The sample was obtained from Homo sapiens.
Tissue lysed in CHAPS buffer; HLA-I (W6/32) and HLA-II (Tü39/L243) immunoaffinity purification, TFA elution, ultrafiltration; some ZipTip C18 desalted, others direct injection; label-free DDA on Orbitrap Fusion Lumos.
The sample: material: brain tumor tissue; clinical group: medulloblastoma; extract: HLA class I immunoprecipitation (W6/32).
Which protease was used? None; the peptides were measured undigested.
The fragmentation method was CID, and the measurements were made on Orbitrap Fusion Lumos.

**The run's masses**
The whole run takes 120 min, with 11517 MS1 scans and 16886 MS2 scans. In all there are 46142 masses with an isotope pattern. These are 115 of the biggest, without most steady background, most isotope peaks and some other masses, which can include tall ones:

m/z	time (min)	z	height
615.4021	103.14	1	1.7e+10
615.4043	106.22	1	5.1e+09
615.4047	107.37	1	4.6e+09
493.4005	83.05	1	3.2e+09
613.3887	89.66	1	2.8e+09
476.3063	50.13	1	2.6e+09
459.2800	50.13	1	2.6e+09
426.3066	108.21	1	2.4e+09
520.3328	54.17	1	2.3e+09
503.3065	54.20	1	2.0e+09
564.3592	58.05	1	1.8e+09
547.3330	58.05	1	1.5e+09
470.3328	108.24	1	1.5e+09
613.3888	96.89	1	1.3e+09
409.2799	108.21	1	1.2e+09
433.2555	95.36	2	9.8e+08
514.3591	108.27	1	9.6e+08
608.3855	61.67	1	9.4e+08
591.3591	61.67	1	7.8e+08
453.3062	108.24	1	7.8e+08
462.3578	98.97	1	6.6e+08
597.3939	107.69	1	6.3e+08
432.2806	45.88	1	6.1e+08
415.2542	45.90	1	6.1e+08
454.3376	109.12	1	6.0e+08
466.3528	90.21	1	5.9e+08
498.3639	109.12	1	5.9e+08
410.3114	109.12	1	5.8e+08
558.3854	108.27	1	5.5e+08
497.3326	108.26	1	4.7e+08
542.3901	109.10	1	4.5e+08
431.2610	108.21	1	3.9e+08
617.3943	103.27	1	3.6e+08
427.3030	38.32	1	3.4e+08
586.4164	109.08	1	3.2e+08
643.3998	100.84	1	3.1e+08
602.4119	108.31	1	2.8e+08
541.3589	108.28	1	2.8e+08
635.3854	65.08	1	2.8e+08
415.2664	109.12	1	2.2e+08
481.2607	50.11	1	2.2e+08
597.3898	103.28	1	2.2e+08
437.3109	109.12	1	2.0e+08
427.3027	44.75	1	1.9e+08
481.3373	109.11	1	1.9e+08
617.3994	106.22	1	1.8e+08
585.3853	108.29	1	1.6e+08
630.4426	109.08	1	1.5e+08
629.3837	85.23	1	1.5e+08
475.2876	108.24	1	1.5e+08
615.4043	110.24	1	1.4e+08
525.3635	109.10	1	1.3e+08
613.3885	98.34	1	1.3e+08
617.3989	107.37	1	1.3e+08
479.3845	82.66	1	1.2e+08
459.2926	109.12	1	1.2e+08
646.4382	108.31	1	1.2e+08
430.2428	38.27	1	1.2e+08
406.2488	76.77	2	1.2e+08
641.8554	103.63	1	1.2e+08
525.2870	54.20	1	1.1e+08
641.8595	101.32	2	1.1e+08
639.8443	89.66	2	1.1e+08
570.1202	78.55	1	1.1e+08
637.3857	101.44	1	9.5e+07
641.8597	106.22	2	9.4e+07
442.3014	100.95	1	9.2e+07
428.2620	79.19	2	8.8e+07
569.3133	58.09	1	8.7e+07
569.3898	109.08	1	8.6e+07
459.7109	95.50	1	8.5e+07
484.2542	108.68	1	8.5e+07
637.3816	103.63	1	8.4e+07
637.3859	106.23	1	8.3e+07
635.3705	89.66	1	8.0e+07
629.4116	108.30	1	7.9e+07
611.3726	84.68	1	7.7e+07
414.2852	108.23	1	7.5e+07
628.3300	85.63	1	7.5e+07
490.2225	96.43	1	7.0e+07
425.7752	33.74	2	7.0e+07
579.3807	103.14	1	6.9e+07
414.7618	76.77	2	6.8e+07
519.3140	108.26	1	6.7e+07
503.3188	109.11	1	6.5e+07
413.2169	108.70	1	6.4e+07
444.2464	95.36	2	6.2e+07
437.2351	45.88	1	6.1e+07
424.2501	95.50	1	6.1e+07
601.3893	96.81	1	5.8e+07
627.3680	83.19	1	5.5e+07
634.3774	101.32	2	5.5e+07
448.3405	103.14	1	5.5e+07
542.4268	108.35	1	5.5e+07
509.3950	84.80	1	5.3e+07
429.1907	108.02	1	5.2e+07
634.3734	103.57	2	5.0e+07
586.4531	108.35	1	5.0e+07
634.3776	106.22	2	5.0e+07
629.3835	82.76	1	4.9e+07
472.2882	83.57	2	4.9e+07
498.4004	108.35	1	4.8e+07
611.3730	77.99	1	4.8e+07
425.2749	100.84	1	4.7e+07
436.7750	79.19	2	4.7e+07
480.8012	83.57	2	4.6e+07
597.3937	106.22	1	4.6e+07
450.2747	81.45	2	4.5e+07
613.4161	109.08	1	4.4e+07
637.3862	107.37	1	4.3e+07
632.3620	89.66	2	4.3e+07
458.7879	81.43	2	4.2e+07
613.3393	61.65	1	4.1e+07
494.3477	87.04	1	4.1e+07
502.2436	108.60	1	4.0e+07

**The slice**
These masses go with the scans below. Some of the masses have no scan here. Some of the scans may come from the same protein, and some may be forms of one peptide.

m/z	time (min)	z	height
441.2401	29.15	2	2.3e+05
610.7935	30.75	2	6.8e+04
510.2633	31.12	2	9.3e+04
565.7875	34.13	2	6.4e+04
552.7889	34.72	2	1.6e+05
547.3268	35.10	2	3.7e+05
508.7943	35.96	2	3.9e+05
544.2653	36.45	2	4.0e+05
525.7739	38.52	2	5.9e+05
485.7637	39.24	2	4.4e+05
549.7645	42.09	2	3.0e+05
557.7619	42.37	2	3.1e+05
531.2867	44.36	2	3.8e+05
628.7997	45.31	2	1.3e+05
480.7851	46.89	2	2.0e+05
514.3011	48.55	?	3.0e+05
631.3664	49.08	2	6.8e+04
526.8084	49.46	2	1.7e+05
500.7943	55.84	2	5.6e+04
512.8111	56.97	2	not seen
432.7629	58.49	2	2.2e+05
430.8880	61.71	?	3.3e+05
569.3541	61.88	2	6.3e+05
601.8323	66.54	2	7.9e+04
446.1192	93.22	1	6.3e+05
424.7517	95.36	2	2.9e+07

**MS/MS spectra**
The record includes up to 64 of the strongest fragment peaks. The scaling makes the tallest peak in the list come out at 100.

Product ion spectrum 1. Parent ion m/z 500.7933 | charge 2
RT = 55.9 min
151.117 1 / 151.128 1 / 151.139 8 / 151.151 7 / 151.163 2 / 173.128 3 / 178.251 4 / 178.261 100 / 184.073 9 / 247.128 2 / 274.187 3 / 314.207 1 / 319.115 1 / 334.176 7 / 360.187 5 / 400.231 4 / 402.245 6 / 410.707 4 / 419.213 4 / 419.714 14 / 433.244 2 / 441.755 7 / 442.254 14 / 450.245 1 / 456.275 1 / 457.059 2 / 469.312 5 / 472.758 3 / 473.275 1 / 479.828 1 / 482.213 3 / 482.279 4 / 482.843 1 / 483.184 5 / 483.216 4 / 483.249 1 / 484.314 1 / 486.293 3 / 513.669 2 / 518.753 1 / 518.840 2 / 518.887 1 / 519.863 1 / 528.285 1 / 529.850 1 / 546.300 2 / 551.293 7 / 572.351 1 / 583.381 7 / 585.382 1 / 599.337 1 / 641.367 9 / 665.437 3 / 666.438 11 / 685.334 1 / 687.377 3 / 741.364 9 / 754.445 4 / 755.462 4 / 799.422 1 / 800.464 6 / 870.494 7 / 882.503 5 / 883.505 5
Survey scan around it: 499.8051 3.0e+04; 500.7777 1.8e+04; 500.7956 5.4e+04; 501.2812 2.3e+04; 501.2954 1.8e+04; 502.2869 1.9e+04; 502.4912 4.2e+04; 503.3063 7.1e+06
Top hit: SILDAVQRV
Match probability: 90%
Protein: Probable oxidoreductase PXDNL (PXDNL, A1KZ92)
Ions assigned: y2 = 274.187, y3 = 402.245, y5 = 572.351, y6 = 687.377, y7 = 800.464, b3 = 314.207, b6 = 599.337, b8 = 883.505, b8(2+) = 442.254, b8-18(2+) = 433.244, a2 = 173.128

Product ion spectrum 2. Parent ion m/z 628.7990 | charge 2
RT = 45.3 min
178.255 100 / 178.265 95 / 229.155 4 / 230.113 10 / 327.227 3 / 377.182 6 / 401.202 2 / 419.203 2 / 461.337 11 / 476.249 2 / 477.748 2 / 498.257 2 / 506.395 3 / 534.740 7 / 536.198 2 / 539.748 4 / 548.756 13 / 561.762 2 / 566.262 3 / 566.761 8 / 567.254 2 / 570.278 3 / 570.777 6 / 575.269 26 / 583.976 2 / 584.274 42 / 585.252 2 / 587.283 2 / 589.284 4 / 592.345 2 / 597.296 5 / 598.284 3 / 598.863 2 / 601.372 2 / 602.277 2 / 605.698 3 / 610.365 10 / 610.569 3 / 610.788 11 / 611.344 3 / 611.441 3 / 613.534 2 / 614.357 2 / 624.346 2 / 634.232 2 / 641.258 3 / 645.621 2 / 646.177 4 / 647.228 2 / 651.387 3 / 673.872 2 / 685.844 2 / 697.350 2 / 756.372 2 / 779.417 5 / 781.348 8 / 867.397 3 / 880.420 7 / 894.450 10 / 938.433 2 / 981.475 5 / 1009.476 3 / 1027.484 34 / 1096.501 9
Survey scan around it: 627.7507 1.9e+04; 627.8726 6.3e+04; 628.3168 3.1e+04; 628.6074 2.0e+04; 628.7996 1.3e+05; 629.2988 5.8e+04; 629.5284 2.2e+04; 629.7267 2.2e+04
Top hit: TQFVRFDSDAA
Match probability: 99%
Protein: HLA class I histocompatibility antigen, A alpha chain (HLA-A, P04439) (or a close relative)
Ions assigned: y7 = 781.348, y8 = 880.420, y9 = 1027.484, b2 = 230.113, b3 = 377.182, b4 = 476.249, b6 = 779.417, b7 = 894.450, b8 = 981.475, b9 = 1096.501, b9(2+) = 548.756, b10(2+) = 584.274, y9-18 = 1009.476, b9-18(2+) = 539.748, b10-18(2+) = 575.269, internal-RFD = 419.203

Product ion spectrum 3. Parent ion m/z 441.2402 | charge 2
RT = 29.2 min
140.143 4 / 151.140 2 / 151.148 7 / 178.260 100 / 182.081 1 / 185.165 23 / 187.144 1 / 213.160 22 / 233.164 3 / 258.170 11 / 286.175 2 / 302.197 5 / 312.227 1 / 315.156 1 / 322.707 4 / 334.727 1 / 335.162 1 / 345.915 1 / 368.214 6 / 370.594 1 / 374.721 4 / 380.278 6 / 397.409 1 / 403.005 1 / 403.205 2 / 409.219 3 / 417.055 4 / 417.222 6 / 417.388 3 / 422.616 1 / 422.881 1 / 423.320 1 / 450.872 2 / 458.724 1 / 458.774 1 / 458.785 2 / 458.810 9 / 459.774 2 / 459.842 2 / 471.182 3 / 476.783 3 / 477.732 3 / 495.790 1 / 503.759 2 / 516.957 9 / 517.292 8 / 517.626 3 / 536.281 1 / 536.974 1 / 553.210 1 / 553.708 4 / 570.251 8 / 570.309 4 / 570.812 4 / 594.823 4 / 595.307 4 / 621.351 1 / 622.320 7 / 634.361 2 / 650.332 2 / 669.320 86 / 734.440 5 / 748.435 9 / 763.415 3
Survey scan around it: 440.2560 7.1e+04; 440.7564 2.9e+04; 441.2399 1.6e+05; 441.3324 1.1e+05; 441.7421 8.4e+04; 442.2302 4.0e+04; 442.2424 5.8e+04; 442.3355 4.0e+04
Top hit: LVVVHAED
Match probability: 75%
Protein: ATP synthase F(1) complex subunit delta, mitochondrial (ATP5F1D, P30049), if the peptide is right
Ions assigned: y4 = 471.182, y5 = 570.251, y6 = 669.320, y6(2+) = 335.162, b2 = 213.160, b3 = 312.227, b7 = 748.435, b7(2+) = 374.721, a2 = 185.165

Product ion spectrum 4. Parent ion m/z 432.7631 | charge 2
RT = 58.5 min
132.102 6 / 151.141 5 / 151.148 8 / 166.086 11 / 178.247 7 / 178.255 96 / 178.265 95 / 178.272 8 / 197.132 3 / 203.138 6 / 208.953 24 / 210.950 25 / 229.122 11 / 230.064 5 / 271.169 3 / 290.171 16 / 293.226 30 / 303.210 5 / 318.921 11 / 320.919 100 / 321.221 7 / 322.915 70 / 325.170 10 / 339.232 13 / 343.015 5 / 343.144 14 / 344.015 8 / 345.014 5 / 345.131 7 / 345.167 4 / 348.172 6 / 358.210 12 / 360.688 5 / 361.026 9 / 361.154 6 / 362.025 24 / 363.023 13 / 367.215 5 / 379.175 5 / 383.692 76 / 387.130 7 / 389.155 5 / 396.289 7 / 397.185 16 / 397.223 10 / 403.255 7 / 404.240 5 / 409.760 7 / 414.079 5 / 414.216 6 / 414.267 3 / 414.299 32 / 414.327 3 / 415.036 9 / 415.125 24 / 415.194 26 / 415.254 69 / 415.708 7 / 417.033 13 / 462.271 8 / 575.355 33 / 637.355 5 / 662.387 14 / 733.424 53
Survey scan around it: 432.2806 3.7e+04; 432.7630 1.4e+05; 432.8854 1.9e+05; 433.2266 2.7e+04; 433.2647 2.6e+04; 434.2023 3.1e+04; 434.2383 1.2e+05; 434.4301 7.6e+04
Top hit: KVSFLSAL
Match probability: 85%
Protein: Apolipoprotein A-I (APOA1, P02647)
Ions assigned: y1 = 132.102, y2 = 203.138, y3 = 290.171, y4 = 403.255, y6 = 637.355, b4 = 462.271, b5 = 575.355, b6 = 662.387, b7 = 733.424, b7(2+) = 367.215, b7-18(2+) = 358.210

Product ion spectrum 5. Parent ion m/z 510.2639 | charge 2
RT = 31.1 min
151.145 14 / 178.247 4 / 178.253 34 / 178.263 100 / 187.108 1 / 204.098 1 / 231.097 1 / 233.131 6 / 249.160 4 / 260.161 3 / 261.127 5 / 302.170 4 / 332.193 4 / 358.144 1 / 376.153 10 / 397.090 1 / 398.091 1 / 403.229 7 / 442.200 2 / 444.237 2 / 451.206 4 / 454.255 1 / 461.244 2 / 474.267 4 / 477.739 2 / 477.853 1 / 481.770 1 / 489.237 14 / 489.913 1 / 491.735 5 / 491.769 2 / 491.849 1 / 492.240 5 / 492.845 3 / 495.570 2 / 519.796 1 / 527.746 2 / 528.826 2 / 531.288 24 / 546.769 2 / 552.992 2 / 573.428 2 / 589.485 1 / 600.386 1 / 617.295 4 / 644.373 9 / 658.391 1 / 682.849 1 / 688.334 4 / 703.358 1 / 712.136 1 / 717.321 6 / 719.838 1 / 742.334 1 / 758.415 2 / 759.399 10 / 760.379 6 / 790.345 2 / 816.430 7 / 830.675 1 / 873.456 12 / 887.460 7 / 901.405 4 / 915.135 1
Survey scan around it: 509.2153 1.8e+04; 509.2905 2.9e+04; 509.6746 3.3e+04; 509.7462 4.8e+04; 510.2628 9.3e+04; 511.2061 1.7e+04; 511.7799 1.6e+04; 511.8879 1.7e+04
Top hit: M(ox)LDLGAAKAN
Match probability: 99%
Protein: ATP synthase F(1) complex subunit delta, mitochondrial (ATP5F1D, P30049)
Ions assigned: y2 = 204.098, y3 = 332.193, y4 = 403.229, y5 = 474.267, y6 = 531.288, y7 = 644.373, y8 = 759.399, b2 = 261.127, b3 = 376.153, b4 = 489.237, b6 = 617.295, b7 = 688.334, b8 = 816.430, b9 = 887.460, b9(2+) = 444.237, b3-18 = 358.144, a2 = 233.131, a4 = 461.244

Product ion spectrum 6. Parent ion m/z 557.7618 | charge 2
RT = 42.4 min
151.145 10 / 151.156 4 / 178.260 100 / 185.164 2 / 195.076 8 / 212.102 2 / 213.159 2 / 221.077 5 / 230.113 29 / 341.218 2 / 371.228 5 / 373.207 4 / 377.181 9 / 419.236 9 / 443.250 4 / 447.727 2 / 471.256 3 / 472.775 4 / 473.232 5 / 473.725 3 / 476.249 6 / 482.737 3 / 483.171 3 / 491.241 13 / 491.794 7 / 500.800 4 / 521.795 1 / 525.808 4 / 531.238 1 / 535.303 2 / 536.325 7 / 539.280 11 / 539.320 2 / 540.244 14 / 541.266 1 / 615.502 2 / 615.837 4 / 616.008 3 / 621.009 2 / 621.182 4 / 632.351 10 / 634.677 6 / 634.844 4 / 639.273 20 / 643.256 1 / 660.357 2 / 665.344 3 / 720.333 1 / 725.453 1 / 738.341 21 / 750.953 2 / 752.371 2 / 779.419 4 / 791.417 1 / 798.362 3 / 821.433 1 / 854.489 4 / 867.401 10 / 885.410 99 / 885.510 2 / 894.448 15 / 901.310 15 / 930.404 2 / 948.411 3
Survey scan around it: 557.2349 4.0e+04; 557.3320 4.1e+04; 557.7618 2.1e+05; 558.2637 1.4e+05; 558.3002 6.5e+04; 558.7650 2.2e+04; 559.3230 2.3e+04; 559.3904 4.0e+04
Relative to scan 2, the neutral mass is about 142.07 Da lighter. Shared peaks include scan 2's b2, b3, b4, b6 and b7. Shifted by that mass: scan 2's y7 to 639.273 (y5 here), y8 to 738.341 (y6 here), y9 to 885.410 (y7 here).
Top hit: TQFVRFDSD
Match probability: 99%
Protein: HLA class I histocompatibility antigen, A alpha chain (HLA-A, P04439) (or a close relative)
Ions assigned: y2 = 221.077, y4 = 483.171, y5 = 639.273, y6 = 738.341, y7 = 885.410, b2 = 230.113, b3 = 377.181, b4 = 476.249, b5 = 632.351, b6 = 779.419, b7 = 894.448, b7(2+) = 447.727, b8(2+) = 491.241, y6-18 = 720.333, y7-18 = 867.401, b2-18 = 212.102

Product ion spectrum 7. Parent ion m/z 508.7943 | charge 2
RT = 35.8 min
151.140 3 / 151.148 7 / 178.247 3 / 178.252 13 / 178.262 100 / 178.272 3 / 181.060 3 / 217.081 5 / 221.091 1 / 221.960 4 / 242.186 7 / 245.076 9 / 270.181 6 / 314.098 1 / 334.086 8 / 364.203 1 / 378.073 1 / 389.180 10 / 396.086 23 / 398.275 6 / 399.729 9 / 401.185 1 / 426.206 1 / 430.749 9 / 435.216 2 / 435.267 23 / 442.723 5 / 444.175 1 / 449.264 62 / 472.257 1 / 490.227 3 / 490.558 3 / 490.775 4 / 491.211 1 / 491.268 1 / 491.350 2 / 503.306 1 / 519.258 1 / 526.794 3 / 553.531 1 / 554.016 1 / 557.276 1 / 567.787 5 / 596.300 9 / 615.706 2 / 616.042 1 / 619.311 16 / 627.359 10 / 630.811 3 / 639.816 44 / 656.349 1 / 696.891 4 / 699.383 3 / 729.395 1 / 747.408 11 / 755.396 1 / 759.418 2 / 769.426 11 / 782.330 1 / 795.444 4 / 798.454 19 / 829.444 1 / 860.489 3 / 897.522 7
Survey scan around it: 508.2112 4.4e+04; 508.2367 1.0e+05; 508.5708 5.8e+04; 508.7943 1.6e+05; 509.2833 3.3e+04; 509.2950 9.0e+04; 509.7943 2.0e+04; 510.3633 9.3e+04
Top hit: GVLKPGM(ox)VVT
Match probability: 98%
Protein: Elongation factor 1-alpha 1 (EEF1A1, P68104) (or a close relative)
Ions assigned: y6 = 619.311, y7 = 747.408, y8 = 860.489, y8(2+) = 430.749, b3 = 270.181, b4 = 398.275, b7 = 699.383, b8 = 798.454, b8(2+) = 399.729, b9 = 897.522, b9(2+) = 449.264, y7-18 = 729.395, a3 = 242.186, internal-PGM(ox)V = 401.185

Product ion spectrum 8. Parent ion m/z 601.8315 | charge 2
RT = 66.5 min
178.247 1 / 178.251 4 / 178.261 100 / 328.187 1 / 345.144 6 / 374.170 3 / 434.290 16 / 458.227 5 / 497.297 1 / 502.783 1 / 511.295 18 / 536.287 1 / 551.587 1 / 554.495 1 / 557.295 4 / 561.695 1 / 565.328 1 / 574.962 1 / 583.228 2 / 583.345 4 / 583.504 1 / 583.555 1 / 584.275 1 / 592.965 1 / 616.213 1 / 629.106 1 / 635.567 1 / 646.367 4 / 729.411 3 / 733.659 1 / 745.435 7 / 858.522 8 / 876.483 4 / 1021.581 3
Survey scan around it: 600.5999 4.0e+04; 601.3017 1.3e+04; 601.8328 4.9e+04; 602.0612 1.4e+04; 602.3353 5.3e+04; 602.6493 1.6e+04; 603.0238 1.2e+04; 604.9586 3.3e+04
Top hit: NRYLVVLYY
Match probability: 98%
Protein: Splicing factor 3B subunit 6 (SF3B6, Q9Y3B4)
Ions assigned: y2 = 345.144, y3 = 458.227, y4 = 557.295, b5 = 646.367, b6 = 745.435, b7 = 858.522, b8 = 1021.581, b8(2+) = 511.295, b8-17(2+) = 502.783

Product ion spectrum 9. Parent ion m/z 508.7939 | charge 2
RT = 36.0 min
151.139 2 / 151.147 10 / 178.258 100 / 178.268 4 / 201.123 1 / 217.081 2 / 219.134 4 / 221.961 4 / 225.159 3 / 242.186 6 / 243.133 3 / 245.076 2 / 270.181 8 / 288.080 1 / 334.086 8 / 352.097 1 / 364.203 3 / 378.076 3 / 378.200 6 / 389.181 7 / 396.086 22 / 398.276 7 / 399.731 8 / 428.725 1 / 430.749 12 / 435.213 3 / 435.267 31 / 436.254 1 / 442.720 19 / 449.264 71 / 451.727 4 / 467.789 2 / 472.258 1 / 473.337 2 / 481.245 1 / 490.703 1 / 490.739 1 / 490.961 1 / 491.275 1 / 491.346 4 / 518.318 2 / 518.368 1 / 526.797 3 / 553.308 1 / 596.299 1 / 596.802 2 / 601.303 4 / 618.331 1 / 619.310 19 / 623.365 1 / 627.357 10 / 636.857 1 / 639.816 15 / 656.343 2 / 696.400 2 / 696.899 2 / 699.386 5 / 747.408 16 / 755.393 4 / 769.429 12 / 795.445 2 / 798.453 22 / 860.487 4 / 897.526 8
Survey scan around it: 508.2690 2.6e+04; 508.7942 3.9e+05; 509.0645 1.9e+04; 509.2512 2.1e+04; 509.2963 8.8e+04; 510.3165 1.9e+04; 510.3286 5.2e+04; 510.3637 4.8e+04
The same precursor as scan 7 and at about the same time. The peaks in common include that scan's b8, b8(2+), b9, b9(2+), y6, y7, y8 and y8(2+).
Top hit: GVLKPGM(ox)VVT
Match probability: 95%
Protein: Elongation factor 1-alpha 1 (EEF1A1, P68104) (or a close relative)
Ions assigned: y2 = 219.134, y6 = 619.310, y7 = 747.408, y8 = 860.487, y8(2+) = 430.749, b3 = 270.181, b4 = 398.276, b7 = 699.386, b8 = 798.453, b8(2+) = 399.731, b9 = 897.526, b9(2+) = 449.264, y2-18 = 201.123, y6-18 = 601.303, a3 = 242.186

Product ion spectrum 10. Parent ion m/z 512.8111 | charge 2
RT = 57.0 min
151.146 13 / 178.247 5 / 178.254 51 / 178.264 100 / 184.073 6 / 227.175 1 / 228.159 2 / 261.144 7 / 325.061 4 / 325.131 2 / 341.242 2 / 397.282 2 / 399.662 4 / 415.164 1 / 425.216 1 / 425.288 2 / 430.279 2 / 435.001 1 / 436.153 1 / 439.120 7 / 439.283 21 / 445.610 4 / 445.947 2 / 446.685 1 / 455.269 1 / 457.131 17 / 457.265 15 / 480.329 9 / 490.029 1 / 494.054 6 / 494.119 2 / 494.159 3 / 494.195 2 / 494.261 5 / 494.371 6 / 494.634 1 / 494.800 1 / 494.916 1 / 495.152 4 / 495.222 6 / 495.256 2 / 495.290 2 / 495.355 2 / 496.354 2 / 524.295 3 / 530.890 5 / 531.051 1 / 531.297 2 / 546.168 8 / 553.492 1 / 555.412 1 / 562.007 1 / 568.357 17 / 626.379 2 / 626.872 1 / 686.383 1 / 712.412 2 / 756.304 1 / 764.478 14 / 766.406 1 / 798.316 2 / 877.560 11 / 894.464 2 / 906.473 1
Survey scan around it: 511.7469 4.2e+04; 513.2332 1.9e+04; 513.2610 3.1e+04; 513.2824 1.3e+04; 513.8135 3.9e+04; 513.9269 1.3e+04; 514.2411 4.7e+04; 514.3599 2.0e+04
Top hit: RQGLLPVLE
Match probability: 60%
Protein: Apolipoprotein A-I (APOA1, P02647), if the peptide is right
Ions assigned: y2 = 261.144, y4 = 457.265, b4 = 455.269, b5 = 568.357, b7 = 764.478, b8 = 877.560, b8(2+) = 439.283, b8-18(2+) = 430.279

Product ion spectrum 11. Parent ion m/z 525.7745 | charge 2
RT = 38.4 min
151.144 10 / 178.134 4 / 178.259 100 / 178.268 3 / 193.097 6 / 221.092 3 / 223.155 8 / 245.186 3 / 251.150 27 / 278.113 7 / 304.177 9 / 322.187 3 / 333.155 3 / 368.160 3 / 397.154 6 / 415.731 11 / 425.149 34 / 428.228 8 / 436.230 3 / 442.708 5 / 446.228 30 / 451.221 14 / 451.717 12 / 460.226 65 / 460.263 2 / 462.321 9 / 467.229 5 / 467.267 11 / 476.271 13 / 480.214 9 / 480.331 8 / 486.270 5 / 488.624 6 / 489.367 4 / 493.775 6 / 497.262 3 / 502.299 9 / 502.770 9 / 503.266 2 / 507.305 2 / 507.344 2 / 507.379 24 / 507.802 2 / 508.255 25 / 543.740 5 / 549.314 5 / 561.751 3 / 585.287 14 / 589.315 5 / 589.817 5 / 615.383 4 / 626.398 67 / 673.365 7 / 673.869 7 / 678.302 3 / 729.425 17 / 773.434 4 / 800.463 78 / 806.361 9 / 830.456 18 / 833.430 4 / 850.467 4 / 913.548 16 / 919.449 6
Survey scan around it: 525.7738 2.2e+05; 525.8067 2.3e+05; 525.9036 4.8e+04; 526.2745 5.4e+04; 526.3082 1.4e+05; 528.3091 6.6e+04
Top hit: GYGM(ox)PRQIL
Match probability: 99%
Protein: Transgelin-2 (TAGLN2, P37802)
Ions assigned: y2 = 245.186, y5 = 626.398, y6 = 773.434, y7 = 830.456, y7(2+) = 415.731, y8(2+) = 497.262, b2 = 221.092, b3 = 278.113, b4 = 425.149, b6 = 678.302, b7 = 806.361, b8 = 919.449, b8(2+) = 460.226, b8-18(2+) = 451.221, b8-17(2+) = 451.717, a2 = 193.097, a4 = 397.154, p-64(2+) = 493.775
Likely co-fragmented peptide: HLANIVERV/2 at m/z 525.81, with b2 = 251.150, b3 = 322.187, b4 = 436.230, y4 = 502.299, b5 = 549.314, y5 = 615.383, y6 = 729.425, y7 = 800.463, y8 = 913.548

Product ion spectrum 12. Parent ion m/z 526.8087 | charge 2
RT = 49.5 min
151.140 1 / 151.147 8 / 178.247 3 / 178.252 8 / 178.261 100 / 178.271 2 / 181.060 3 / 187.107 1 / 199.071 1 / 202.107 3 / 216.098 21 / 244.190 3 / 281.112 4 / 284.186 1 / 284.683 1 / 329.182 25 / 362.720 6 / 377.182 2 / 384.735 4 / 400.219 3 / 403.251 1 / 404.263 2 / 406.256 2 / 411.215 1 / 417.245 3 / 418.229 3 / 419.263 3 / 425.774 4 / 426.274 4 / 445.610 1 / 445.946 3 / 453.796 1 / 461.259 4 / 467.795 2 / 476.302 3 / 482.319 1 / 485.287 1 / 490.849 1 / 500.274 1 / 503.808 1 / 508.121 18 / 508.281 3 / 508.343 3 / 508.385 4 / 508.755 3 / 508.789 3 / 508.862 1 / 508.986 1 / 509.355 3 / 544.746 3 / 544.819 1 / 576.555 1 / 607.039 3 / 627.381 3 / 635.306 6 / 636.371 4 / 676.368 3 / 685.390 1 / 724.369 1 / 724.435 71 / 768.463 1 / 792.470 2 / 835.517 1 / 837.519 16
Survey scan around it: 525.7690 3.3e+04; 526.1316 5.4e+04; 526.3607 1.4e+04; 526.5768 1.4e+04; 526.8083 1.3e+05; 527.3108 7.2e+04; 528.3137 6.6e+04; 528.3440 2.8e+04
Top hit: SQLPPLREI
Match probability: 99%
Protein: Endoplasmic reticulum membrane sensor NFE2L1 (NFE2L1, Q14494)
Ions assigned: y3 = 417.245, y5 = 627.381, y6 = 724.435, y6(2+) = 362.720, y7 = 837.519, y7(2+) = 419.263, b2 = 216.098, b3 = 329.182, b6 = 636.371, b7 = 792.470, b8(2+) = 461.259, y3-17 = 400.219, b2-17 = 199.071

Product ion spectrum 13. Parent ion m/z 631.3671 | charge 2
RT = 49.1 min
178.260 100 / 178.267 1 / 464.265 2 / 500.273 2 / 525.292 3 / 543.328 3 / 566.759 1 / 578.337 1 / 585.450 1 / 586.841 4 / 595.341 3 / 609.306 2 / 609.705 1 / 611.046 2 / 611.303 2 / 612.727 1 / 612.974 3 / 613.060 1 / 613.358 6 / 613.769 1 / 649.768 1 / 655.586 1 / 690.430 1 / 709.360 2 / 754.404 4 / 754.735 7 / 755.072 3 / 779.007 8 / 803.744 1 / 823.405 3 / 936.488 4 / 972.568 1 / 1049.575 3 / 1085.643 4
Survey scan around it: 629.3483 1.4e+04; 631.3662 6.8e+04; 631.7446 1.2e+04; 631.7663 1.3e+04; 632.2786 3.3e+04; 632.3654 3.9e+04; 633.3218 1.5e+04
Top hit: VIILNHPGQISA
Match probability: 99%
Protein: Elongation factor 1-alpha 1 (EEF1A1, P68104) (or a close relative)
Ions assigned: y7 = 709.360, y8 = 823.405, y9 = 936.488, y10 = 1049.575, y10(2+) = 525.292, b6 = 690.430, b9 = 972.568, b10 = 1085.643, b10(2+) = 543.328, b11(2+) = 586.841, b11-17(2+) = 578.337

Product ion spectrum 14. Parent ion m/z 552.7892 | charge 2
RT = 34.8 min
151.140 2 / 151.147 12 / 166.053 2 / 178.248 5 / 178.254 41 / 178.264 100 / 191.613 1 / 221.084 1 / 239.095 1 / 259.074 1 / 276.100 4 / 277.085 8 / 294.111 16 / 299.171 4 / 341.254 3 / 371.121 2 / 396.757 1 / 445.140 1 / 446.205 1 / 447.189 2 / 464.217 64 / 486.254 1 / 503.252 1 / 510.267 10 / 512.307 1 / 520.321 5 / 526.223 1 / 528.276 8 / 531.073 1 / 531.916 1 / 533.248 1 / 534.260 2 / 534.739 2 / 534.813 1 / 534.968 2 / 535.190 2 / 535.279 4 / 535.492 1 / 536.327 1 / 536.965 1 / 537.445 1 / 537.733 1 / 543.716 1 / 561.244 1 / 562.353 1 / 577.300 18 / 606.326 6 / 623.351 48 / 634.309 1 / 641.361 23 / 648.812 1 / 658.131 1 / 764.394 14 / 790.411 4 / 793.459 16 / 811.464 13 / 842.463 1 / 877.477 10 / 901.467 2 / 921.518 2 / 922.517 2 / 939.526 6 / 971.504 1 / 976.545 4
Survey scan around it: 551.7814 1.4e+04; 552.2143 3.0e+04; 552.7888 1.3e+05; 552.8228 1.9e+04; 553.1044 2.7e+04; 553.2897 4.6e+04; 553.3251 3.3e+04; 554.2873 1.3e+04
Top hit: EGKNVIGLQM(ox)
Match probability: 99%
Protein: Transgelin-2 (TAGLN2, P37802)
Ions assigned: y1 = 166.053, y2 = 294.111, y4 = 464.217, y5 = 577.300, y7 = 790.411, b5 = 528.276, b6 = 641.361, b8 = 811.464, b9 = 939.526, y2-18 = 276.100, y2-17 = 277.085, y4-18 = 446.205, y4-17 = 447.189, b5-18 = 510.267, b6-18 = 623.351, b8-18 = 793.459, b9-18 = 921.518, internal-GLQ = 299.171, b9-18 13C = 922.517

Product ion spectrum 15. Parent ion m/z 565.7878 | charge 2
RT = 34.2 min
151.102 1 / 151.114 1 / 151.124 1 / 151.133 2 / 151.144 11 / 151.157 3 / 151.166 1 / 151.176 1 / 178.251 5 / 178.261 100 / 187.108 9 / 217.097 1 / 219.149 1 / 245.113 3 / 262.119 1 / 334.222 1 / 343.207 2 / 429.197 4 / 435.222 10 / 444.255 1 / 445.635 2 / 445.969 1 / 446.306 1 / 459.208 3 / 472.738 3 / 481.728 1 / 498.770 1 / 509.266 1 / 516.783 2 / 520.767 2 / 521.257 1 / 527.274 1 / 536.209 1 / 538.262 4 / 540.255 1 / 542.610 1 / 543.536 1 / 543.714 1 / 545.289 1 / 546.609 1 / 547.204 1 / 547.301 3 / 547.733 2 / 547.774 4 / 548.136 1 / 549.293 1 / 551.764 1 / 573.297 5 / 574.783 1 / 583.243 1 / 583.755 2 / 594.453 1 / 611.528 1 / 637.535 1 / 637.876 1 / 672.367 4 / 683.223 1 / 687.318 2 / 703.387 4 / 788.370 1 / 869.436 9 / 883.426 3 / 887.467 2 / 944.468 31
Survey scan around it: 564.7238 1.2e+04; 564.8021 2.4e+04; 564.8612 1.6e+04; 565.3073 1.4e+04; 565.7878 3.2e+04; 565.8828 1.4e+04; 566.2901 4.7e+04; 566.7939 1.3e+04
Top hit: DTELVETRPA
Match probability: 99%
Protein: HLA class I histocompatibility antigen, A alpha chain (HLA-A, P04439) (or a close relative)
Ions assigned: y2 = 187.108, y3 = 343.207, y4 = 444.255, y5 = 573.297, y6 = 672.367, b4 = 459.208, b6 = 687.318, b7 = 788.370, b8 = 944.468, b8(2+) = 472.738, b9(2+) = 521.257

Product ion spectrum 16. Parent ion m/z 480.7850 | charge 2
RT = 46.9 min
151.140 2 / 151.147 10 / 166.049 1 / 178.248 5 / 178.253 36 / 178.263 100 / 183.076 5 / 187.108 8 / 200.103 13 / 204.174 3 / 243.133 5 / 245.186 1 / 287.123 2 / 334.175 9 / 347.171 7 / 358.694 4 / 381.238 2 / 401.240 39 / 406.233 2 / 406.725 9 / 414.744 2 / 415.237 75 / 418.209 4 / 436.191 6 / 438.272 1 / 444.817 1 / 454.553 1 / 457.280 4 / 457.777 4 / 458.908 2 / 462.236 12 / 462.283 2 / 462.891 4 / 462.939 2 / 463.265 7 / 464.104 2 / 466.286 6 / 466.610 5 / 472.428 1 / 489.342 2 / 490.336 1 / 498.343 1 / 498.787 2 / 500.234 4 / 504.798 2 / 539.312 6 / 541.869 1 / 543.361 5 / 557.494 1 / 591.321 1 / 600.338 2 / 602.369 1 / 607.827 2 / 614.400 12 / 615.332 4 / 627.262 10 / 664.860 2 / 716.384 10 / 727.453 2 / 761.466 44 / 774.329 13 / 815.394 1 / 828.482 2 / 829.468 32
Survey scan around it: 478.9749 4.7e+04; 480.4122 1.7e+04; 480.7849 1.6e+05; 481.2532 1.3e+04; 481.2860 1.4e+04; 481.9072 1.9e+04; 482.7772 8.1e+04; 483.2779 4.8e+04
Top hit: AQFAARAII
Match probability: 99%
Protein: Eukaryotic translation initiation factor 4 gamma 2 (EIF4G2, P78344)
Ions assigned: y2 = 245.186, y5 = 543.361, y6 = 614.400, y7 = 761.466, y7(2+) = 381.238, b2 = 200.103, b3 = 347.171, b4 = 418.209, b7 = 716.384, b7(2+) = 358.694, b8 = 829.468, b8(2+) = 415.237, b2-17 = 183.076, b8-18(2+) = 406.233, b8-17(2+) = 406.725

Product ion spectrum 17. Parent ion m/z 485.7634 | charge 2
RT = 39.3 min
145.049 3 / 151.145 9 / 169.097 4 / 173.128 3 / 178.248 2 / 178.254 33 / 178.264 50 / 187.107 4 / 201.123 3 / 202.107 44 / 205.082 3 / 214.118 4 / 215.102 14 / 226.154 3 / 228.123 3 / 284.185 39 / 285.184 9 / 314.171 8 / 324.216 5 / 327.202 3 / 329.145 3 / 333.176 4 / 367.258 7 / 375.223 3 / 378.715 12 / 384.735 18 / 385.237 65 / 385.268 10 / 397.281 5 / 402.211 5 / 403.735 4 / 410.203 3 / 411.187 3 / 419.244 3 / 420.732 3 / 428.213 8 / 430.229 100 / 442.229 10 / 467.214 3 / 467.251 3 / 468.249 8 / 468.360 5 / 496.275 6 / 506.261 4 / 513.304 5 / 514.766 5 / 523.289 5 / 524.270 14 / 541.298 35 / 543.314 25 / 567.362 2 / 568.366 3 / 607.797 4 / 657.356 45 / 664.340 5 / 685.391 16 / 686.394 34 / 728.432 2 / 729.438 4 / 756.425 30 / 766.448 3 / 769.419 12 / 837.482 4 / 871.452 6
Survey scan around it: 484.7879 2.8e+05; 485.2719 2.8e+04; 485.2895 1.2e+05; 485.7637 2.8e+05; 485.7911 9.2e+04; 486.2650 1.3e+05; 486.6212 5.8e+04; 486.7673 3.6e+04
Top hit: VDVNLPKAD
Match probability: 99%
Protein: Neuroblast differentiation-associated protein AHNAK (AHNAK, Q09666)
Ions assigned: y2 = 205.082, y3 = 333.176, y4 = 430.229, y5 = 543.314, y6 = 657.356, y7 = 756.425, y7(2+) = 378.715, y8 = 871.452, b2 = 215.102, b3 = 314.171, b4 = 428.213, b5 = 541.298, b7 = 766.448, b8 = 837.482, b8(2+) = 419.244, b4-18 = 410.203, b4-17 = 411.187, b5-18 = 523.289, b5-17 = 524.270, a2 = 187.107, a5 = 513.304, internal-VN = 214.118, internal-PK = 226.154, internal-VNL = 327.202, internal-DVN = 329.145, internal-DVNL = 442.229

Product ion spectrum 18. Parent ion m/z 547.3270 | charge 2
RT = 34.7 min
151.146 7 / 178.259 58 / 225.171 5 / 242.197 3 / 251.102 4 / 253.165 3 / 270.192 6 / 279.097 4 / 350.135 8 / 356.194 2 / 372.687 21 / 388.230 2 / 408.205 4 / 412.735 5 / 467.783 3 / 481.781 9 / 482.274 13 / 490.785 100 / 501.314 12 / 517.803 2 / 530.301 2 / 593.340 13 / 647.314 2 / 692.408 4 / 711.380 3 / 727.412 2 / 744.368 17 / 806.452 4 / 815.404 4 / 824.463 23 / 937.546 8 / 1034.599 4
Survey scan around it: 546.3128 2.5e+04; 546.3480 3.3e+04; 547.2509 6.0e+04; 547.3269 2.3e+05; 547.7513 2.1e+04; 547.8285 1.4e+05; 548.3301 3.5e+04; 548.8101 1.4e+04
Top hit: RLPPEVNRI
Match probability: 99%
Protein: Splicing factor 3B subunit 6 (SF3B6, Q9Y3B4)
Ions assigned: y4 = 501.314, y6 = 727.412, y7 = 824.463, y7(2+) = 412.735, y8 = 937.546, b2 = 270.192, b5 = 593.340, b6 = 692.408, b7 = 806.452, b8(2+) = 481.781, b2-17 = 253.165, a2 = 242.197

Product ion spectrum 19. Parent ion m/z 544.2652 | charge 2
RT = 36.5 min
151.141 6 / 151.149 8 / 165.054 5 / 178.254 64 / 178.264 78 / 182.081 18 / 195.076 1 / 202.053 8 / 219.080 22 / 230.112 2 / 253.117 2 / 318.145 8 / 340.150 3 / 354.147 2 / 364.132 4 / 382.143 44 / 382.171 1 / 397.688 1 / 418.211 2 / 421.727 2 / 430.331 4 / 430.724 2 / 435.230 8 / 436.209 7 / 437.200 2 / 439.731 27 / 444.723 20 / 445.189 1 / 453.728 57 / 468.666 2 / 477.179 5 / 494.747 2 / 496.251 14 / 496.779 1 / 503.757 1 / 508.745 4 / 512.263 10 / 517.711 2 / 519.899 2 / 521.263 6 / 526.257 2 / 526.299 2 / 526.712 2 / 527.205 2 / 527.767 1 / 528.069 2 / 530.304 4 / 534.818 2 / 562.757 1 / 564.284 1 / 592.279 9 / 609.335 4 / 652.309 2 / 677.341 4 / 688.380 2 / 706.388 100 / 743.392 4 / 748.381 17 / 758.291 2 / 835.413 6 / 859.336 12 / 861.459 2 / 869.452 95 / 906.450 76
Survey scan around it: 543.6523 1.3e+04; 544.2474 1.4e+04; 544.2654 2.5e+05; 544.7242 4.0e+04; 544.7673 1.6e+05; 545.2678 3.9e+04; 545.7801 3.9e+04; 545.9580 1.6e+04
Top hit: AM(ox)YPIRSAY
Match probability: 99%
Protein: Protein FAM168A (FAM168A, Q92567)
Ions assigned: y1 = 182.081, y2 = 253.117, y3 = 340.150, y4 = 496.251, y5 = 609.335, y6 = 706.388, y7 = 869.452, y7(2+) = 435.230, y8(2+) = 508.745, b2 = 219.080, b3 = 382.143, b5 = 592.279, b6 = 748.381, b7 = 835.413, b7(2+) = 418.211, b8 = 906.450, b8(2+) = 453.728, y6-18 = 688.380, b3-64 = 318.145, b3-18 = 364.132, b8-18(2+) = 444.723, a3 = 354.147, a5 = 564.284, p-64(2+) = 512.263

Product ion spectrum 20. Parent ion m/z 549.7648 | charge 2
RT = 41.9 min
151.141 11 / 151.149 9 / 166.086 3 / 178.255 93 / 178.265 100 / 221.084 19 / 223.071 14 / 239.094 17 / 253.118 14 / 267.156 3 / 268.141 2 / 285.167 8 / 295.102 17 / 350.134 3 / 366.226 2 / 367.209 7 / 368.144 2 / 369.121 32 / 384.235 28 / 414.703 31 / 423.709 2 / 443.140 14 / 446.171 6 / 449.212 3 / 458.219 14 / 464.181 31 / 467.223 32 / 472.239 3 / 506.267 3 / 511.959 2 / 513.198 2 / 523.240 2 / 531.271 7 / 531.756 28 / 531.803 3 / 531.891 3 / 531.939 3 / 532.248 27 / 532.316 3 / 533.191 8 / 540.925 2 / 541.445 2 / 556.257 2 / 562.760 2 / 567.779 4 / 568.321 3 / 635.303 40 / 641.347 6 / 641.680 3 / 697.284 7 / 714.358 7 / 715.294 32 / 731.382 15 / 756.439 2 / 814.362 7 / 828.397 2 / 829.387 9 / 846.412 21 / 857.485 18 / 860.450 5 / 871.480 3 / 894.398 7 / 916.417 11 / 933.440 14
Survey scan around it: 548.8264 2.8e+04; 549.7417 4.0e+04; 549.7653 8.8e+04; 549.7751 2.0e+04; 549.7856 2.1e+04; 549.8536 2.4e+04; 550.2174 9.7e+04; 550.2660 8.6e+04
Top hit: QRVPSYDSF
Match probability: 99%
Protein: Protein C-ets-1 (ETS1, P14921)
Ions assigned: y1 = 166.086, y2 = 253.118, y3 = 368.144, y6 = 715.294, y7 = 814.362, b2 = 285.167, b3 = 384.235, b5 = 568.321, b6 = 731.382, b7 = 846.412, b7(2+) = 423.709, b8 = 933.440, b8(2+) = 467.223, y3-18 = 350.134, y4-18 = 513.198, y6-18 = 697.284, b2-18 = 267.156, b2-17 = 268.141, b3-18 = 366.226, b3-17 = 367.209, b6-17 = 714.358, b7-18 = 828.397, b7-17 = 829.387, b7-18(2+) = 414.703, b8-17 = 916.417, b8-18(2+) = 458.219

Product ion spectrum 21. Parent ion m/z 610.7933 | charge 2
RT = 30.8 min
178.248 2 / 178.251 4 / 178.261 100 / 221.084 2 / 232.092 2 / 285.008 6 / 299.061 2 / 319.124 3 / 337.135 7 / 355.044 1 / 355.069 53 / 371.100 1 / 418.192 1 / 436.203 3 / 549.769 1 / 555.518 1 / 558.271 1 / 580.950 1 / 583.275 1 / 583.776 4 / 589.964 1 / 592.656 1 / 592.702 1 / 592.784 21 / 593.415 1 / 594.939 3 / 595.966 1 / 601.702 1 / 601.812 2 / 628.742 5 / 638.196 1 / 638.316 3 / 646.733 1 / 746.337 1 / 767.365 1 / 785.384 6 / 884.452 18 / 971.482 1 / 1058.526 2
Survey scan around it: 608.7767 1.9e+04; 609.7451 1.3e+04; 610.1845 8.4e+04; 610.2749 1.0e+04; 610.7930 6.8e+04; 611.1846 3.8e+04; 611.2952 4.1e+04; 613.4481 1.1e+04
Top hit: GTTSKYFVSSGS
Match probability: 99%
Protein: ATP synthase F(1) complex subunit delta, mitochondrial (ATP5F1D, P30049)
Ions assigned: y4 = 337.135, y5 = 436.203, y6 = 583.275, y7 = 746.337, b6 = 638.316, b7 = 785.384, b8 = 884.452, b9 = 971.482, b10 = 1058.526, b11(2+) = 558.271, y3-18 = 232.092, y4-18 = 319.124, y5-18 = 418.192, b7-18 = 767.365, b11-17(2+) = 549.769

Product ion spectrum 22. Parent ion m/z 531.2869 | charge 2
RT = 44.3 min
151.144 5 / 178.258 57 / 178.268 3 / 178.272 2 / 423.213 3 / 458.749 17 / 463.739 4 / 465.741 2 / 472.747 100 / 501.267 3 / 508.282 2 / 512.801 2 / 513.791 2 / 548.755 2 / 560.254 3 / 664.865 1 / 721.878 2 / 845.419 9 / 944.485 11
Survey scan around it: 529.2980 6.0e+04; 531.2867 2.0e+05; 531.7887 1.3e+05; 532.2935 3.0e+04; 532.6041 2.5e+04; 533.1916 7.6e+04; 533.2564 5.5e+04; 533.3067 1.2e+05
Top hit: RLLEDM(ox)AVV
Match probability: 85%
Protein: Exocyst complex component 3-like protein 2 (EXOC3L2, Q2M3D2)
Ions assigned: b7 = 845.419, b7(2+) = 423.213, b8 = 944.485, b8(2+) = 472.747, b8-18(2+) = 463.739

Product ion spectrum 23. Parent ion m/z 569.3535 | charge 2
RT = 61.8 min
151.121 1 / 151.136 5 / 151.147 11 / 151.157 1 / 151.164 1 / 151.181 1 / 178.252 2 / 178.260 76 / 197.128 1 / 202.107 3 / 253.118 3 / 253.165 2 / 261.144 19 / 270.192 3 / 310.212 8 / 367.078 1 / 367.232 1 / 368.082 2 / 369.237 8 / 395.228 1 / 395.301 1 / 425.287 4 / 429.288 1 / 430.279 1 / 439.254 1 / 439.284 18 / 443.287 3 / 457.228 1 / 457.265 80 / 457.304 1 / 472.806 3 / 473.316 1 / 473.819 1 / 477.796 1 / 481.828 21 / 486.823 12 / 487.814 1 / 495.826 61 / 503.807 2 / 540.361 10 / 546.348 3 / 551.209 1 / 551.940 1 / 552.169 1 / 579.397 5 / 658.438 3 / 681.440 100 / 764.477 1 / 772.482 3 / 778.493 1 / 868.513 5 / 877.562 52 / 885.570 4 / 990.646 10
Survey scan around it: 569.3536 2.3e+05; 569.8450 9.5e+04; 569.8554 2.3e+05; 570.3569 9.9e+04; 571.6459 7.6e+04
Top hit: LRQGLLPVLE
Match probability: 99%
Protein: Apolipoprotein A-I (APOA1, P02647)
Ions assigned: y2 = 261.144, y4 = 457.265, y8 = 868.513, b2 = 270.192, b6 = 681.440, b7 = 778.493, b8 = 877.562, b8(2+) = 439.284, b9 = 990.646, b9(2+) = 495.826, y4-18 = 439.254, y9-18(2+) = 503.807, b2-17 = 253.165, b8-18(2+) = 430.279, b9-18(2+) = 486.823, internal-PV = 197.128, internal-LPV = 310.212

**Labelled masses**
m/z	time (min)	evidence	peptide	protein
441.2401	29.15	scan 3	LVVVHAED (uncertain)	ATP5F1D, if the peptide is right
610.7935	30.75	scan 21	GTTSKYFVSSGS	ATP5F1D
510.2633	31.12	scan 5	M(ox)LDLGAAKAN	ATP5F1D
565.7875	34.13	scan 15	DTELVETRPA	HLA-A (or a close relative)
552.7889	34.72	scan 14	EGKNVIGLQM(ox)	TAGLN2
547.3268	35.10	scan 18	RLPPEVNRI	SF3B6
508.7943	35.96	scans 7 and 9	GVLKPGM(ox)VVT	EEF1A1 (or a close relative)
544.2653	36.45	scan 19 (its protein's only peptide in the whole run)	AM(ox)YPIRSAY	FAM168A (rests on one peptide)
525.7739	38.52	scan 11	GYGM(ox)PRQIL	TAGLN2
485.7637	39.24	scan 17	VDVNLPKAD	AHNAK
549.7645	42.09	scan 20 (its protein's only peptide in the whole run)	QRVPSYDSF	ETS1 (rests on one peptide)
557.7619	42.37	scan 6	TQFVRFDSD	HLA-A (or a close relative)
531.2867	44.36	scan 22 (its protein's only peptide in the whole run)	RLLEDM(ox)AVV	EXOC3L2 (rests on one peptide)
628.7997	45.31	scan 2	TQFVRFDSDAA	HLA-A (or a close relative)
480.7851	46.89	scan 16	AQFAARAII	EIF4G2
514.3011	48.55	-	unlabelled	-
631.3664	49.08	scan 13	VIILNHPGQISA	EEF1A1 (or a close relative)
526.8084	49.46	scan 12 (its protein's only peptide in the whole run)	SQLPPLREI	NFE2L1 (rests on one peptide)
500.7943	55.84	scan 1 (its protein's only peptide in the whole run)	SILDAVQRV	PXDNL (rests on one peptide)
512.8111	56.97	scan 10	RQGLLPVLE (uncertain)	APOA1, if the peptide is right
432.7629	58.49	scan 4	KVSFLSAL	APOA1
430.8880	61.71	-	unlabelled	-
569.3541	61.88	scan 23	LRQGLLPVLE	APOA1
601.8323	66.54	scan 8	NRYLVVLYY	SF3B6
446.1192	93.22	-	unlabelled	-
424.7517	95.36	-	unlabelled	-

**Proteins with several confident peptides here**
- Scans 2, 6 and 15: 3 peptides of HLA class I histocompatibility antigen, A alpha chain (HLA-A, P04439). These scans cover residues 55-65 and 251-260 of its 365 residues. Each could also come from a close relative.
- Scans 4 and 23: 2 peptides of Apolipoprotein A-I (APOA1, P02647). These scans cover residues 238-247 and 250-257 of its 267 residues. Scan 10 may belong here too.
- Scans 5 and 21: 2 peptides of ATP synthase F(1) complex subunit delta, mitochondrial (ATP5F1D, P30049). These scans cover residues 92-103 and 124-133 of its 168 residues. Scan 3 may belong here too.
- Scans 7, 9 and 13: 2 peptides of Elongation factor 1-alpha 1 (EEF1A1, P68104). These scans cover residues 270-279 and 344-355 of its 462 residues. Each could also come from a close relative.
- Scans 8 and 18: 2 peptides of Splicing factor 3B subunit 6 (SF3B6, Q9Y3B4). These scans cover residues 12-20 and 84-92 of its 125 residues.
- Scans 11 and 14: 2 peptides of Transgelin-2 (TAGLN2, P37802). These scans cover residues 169-178 and 191-199 of its 199 residues.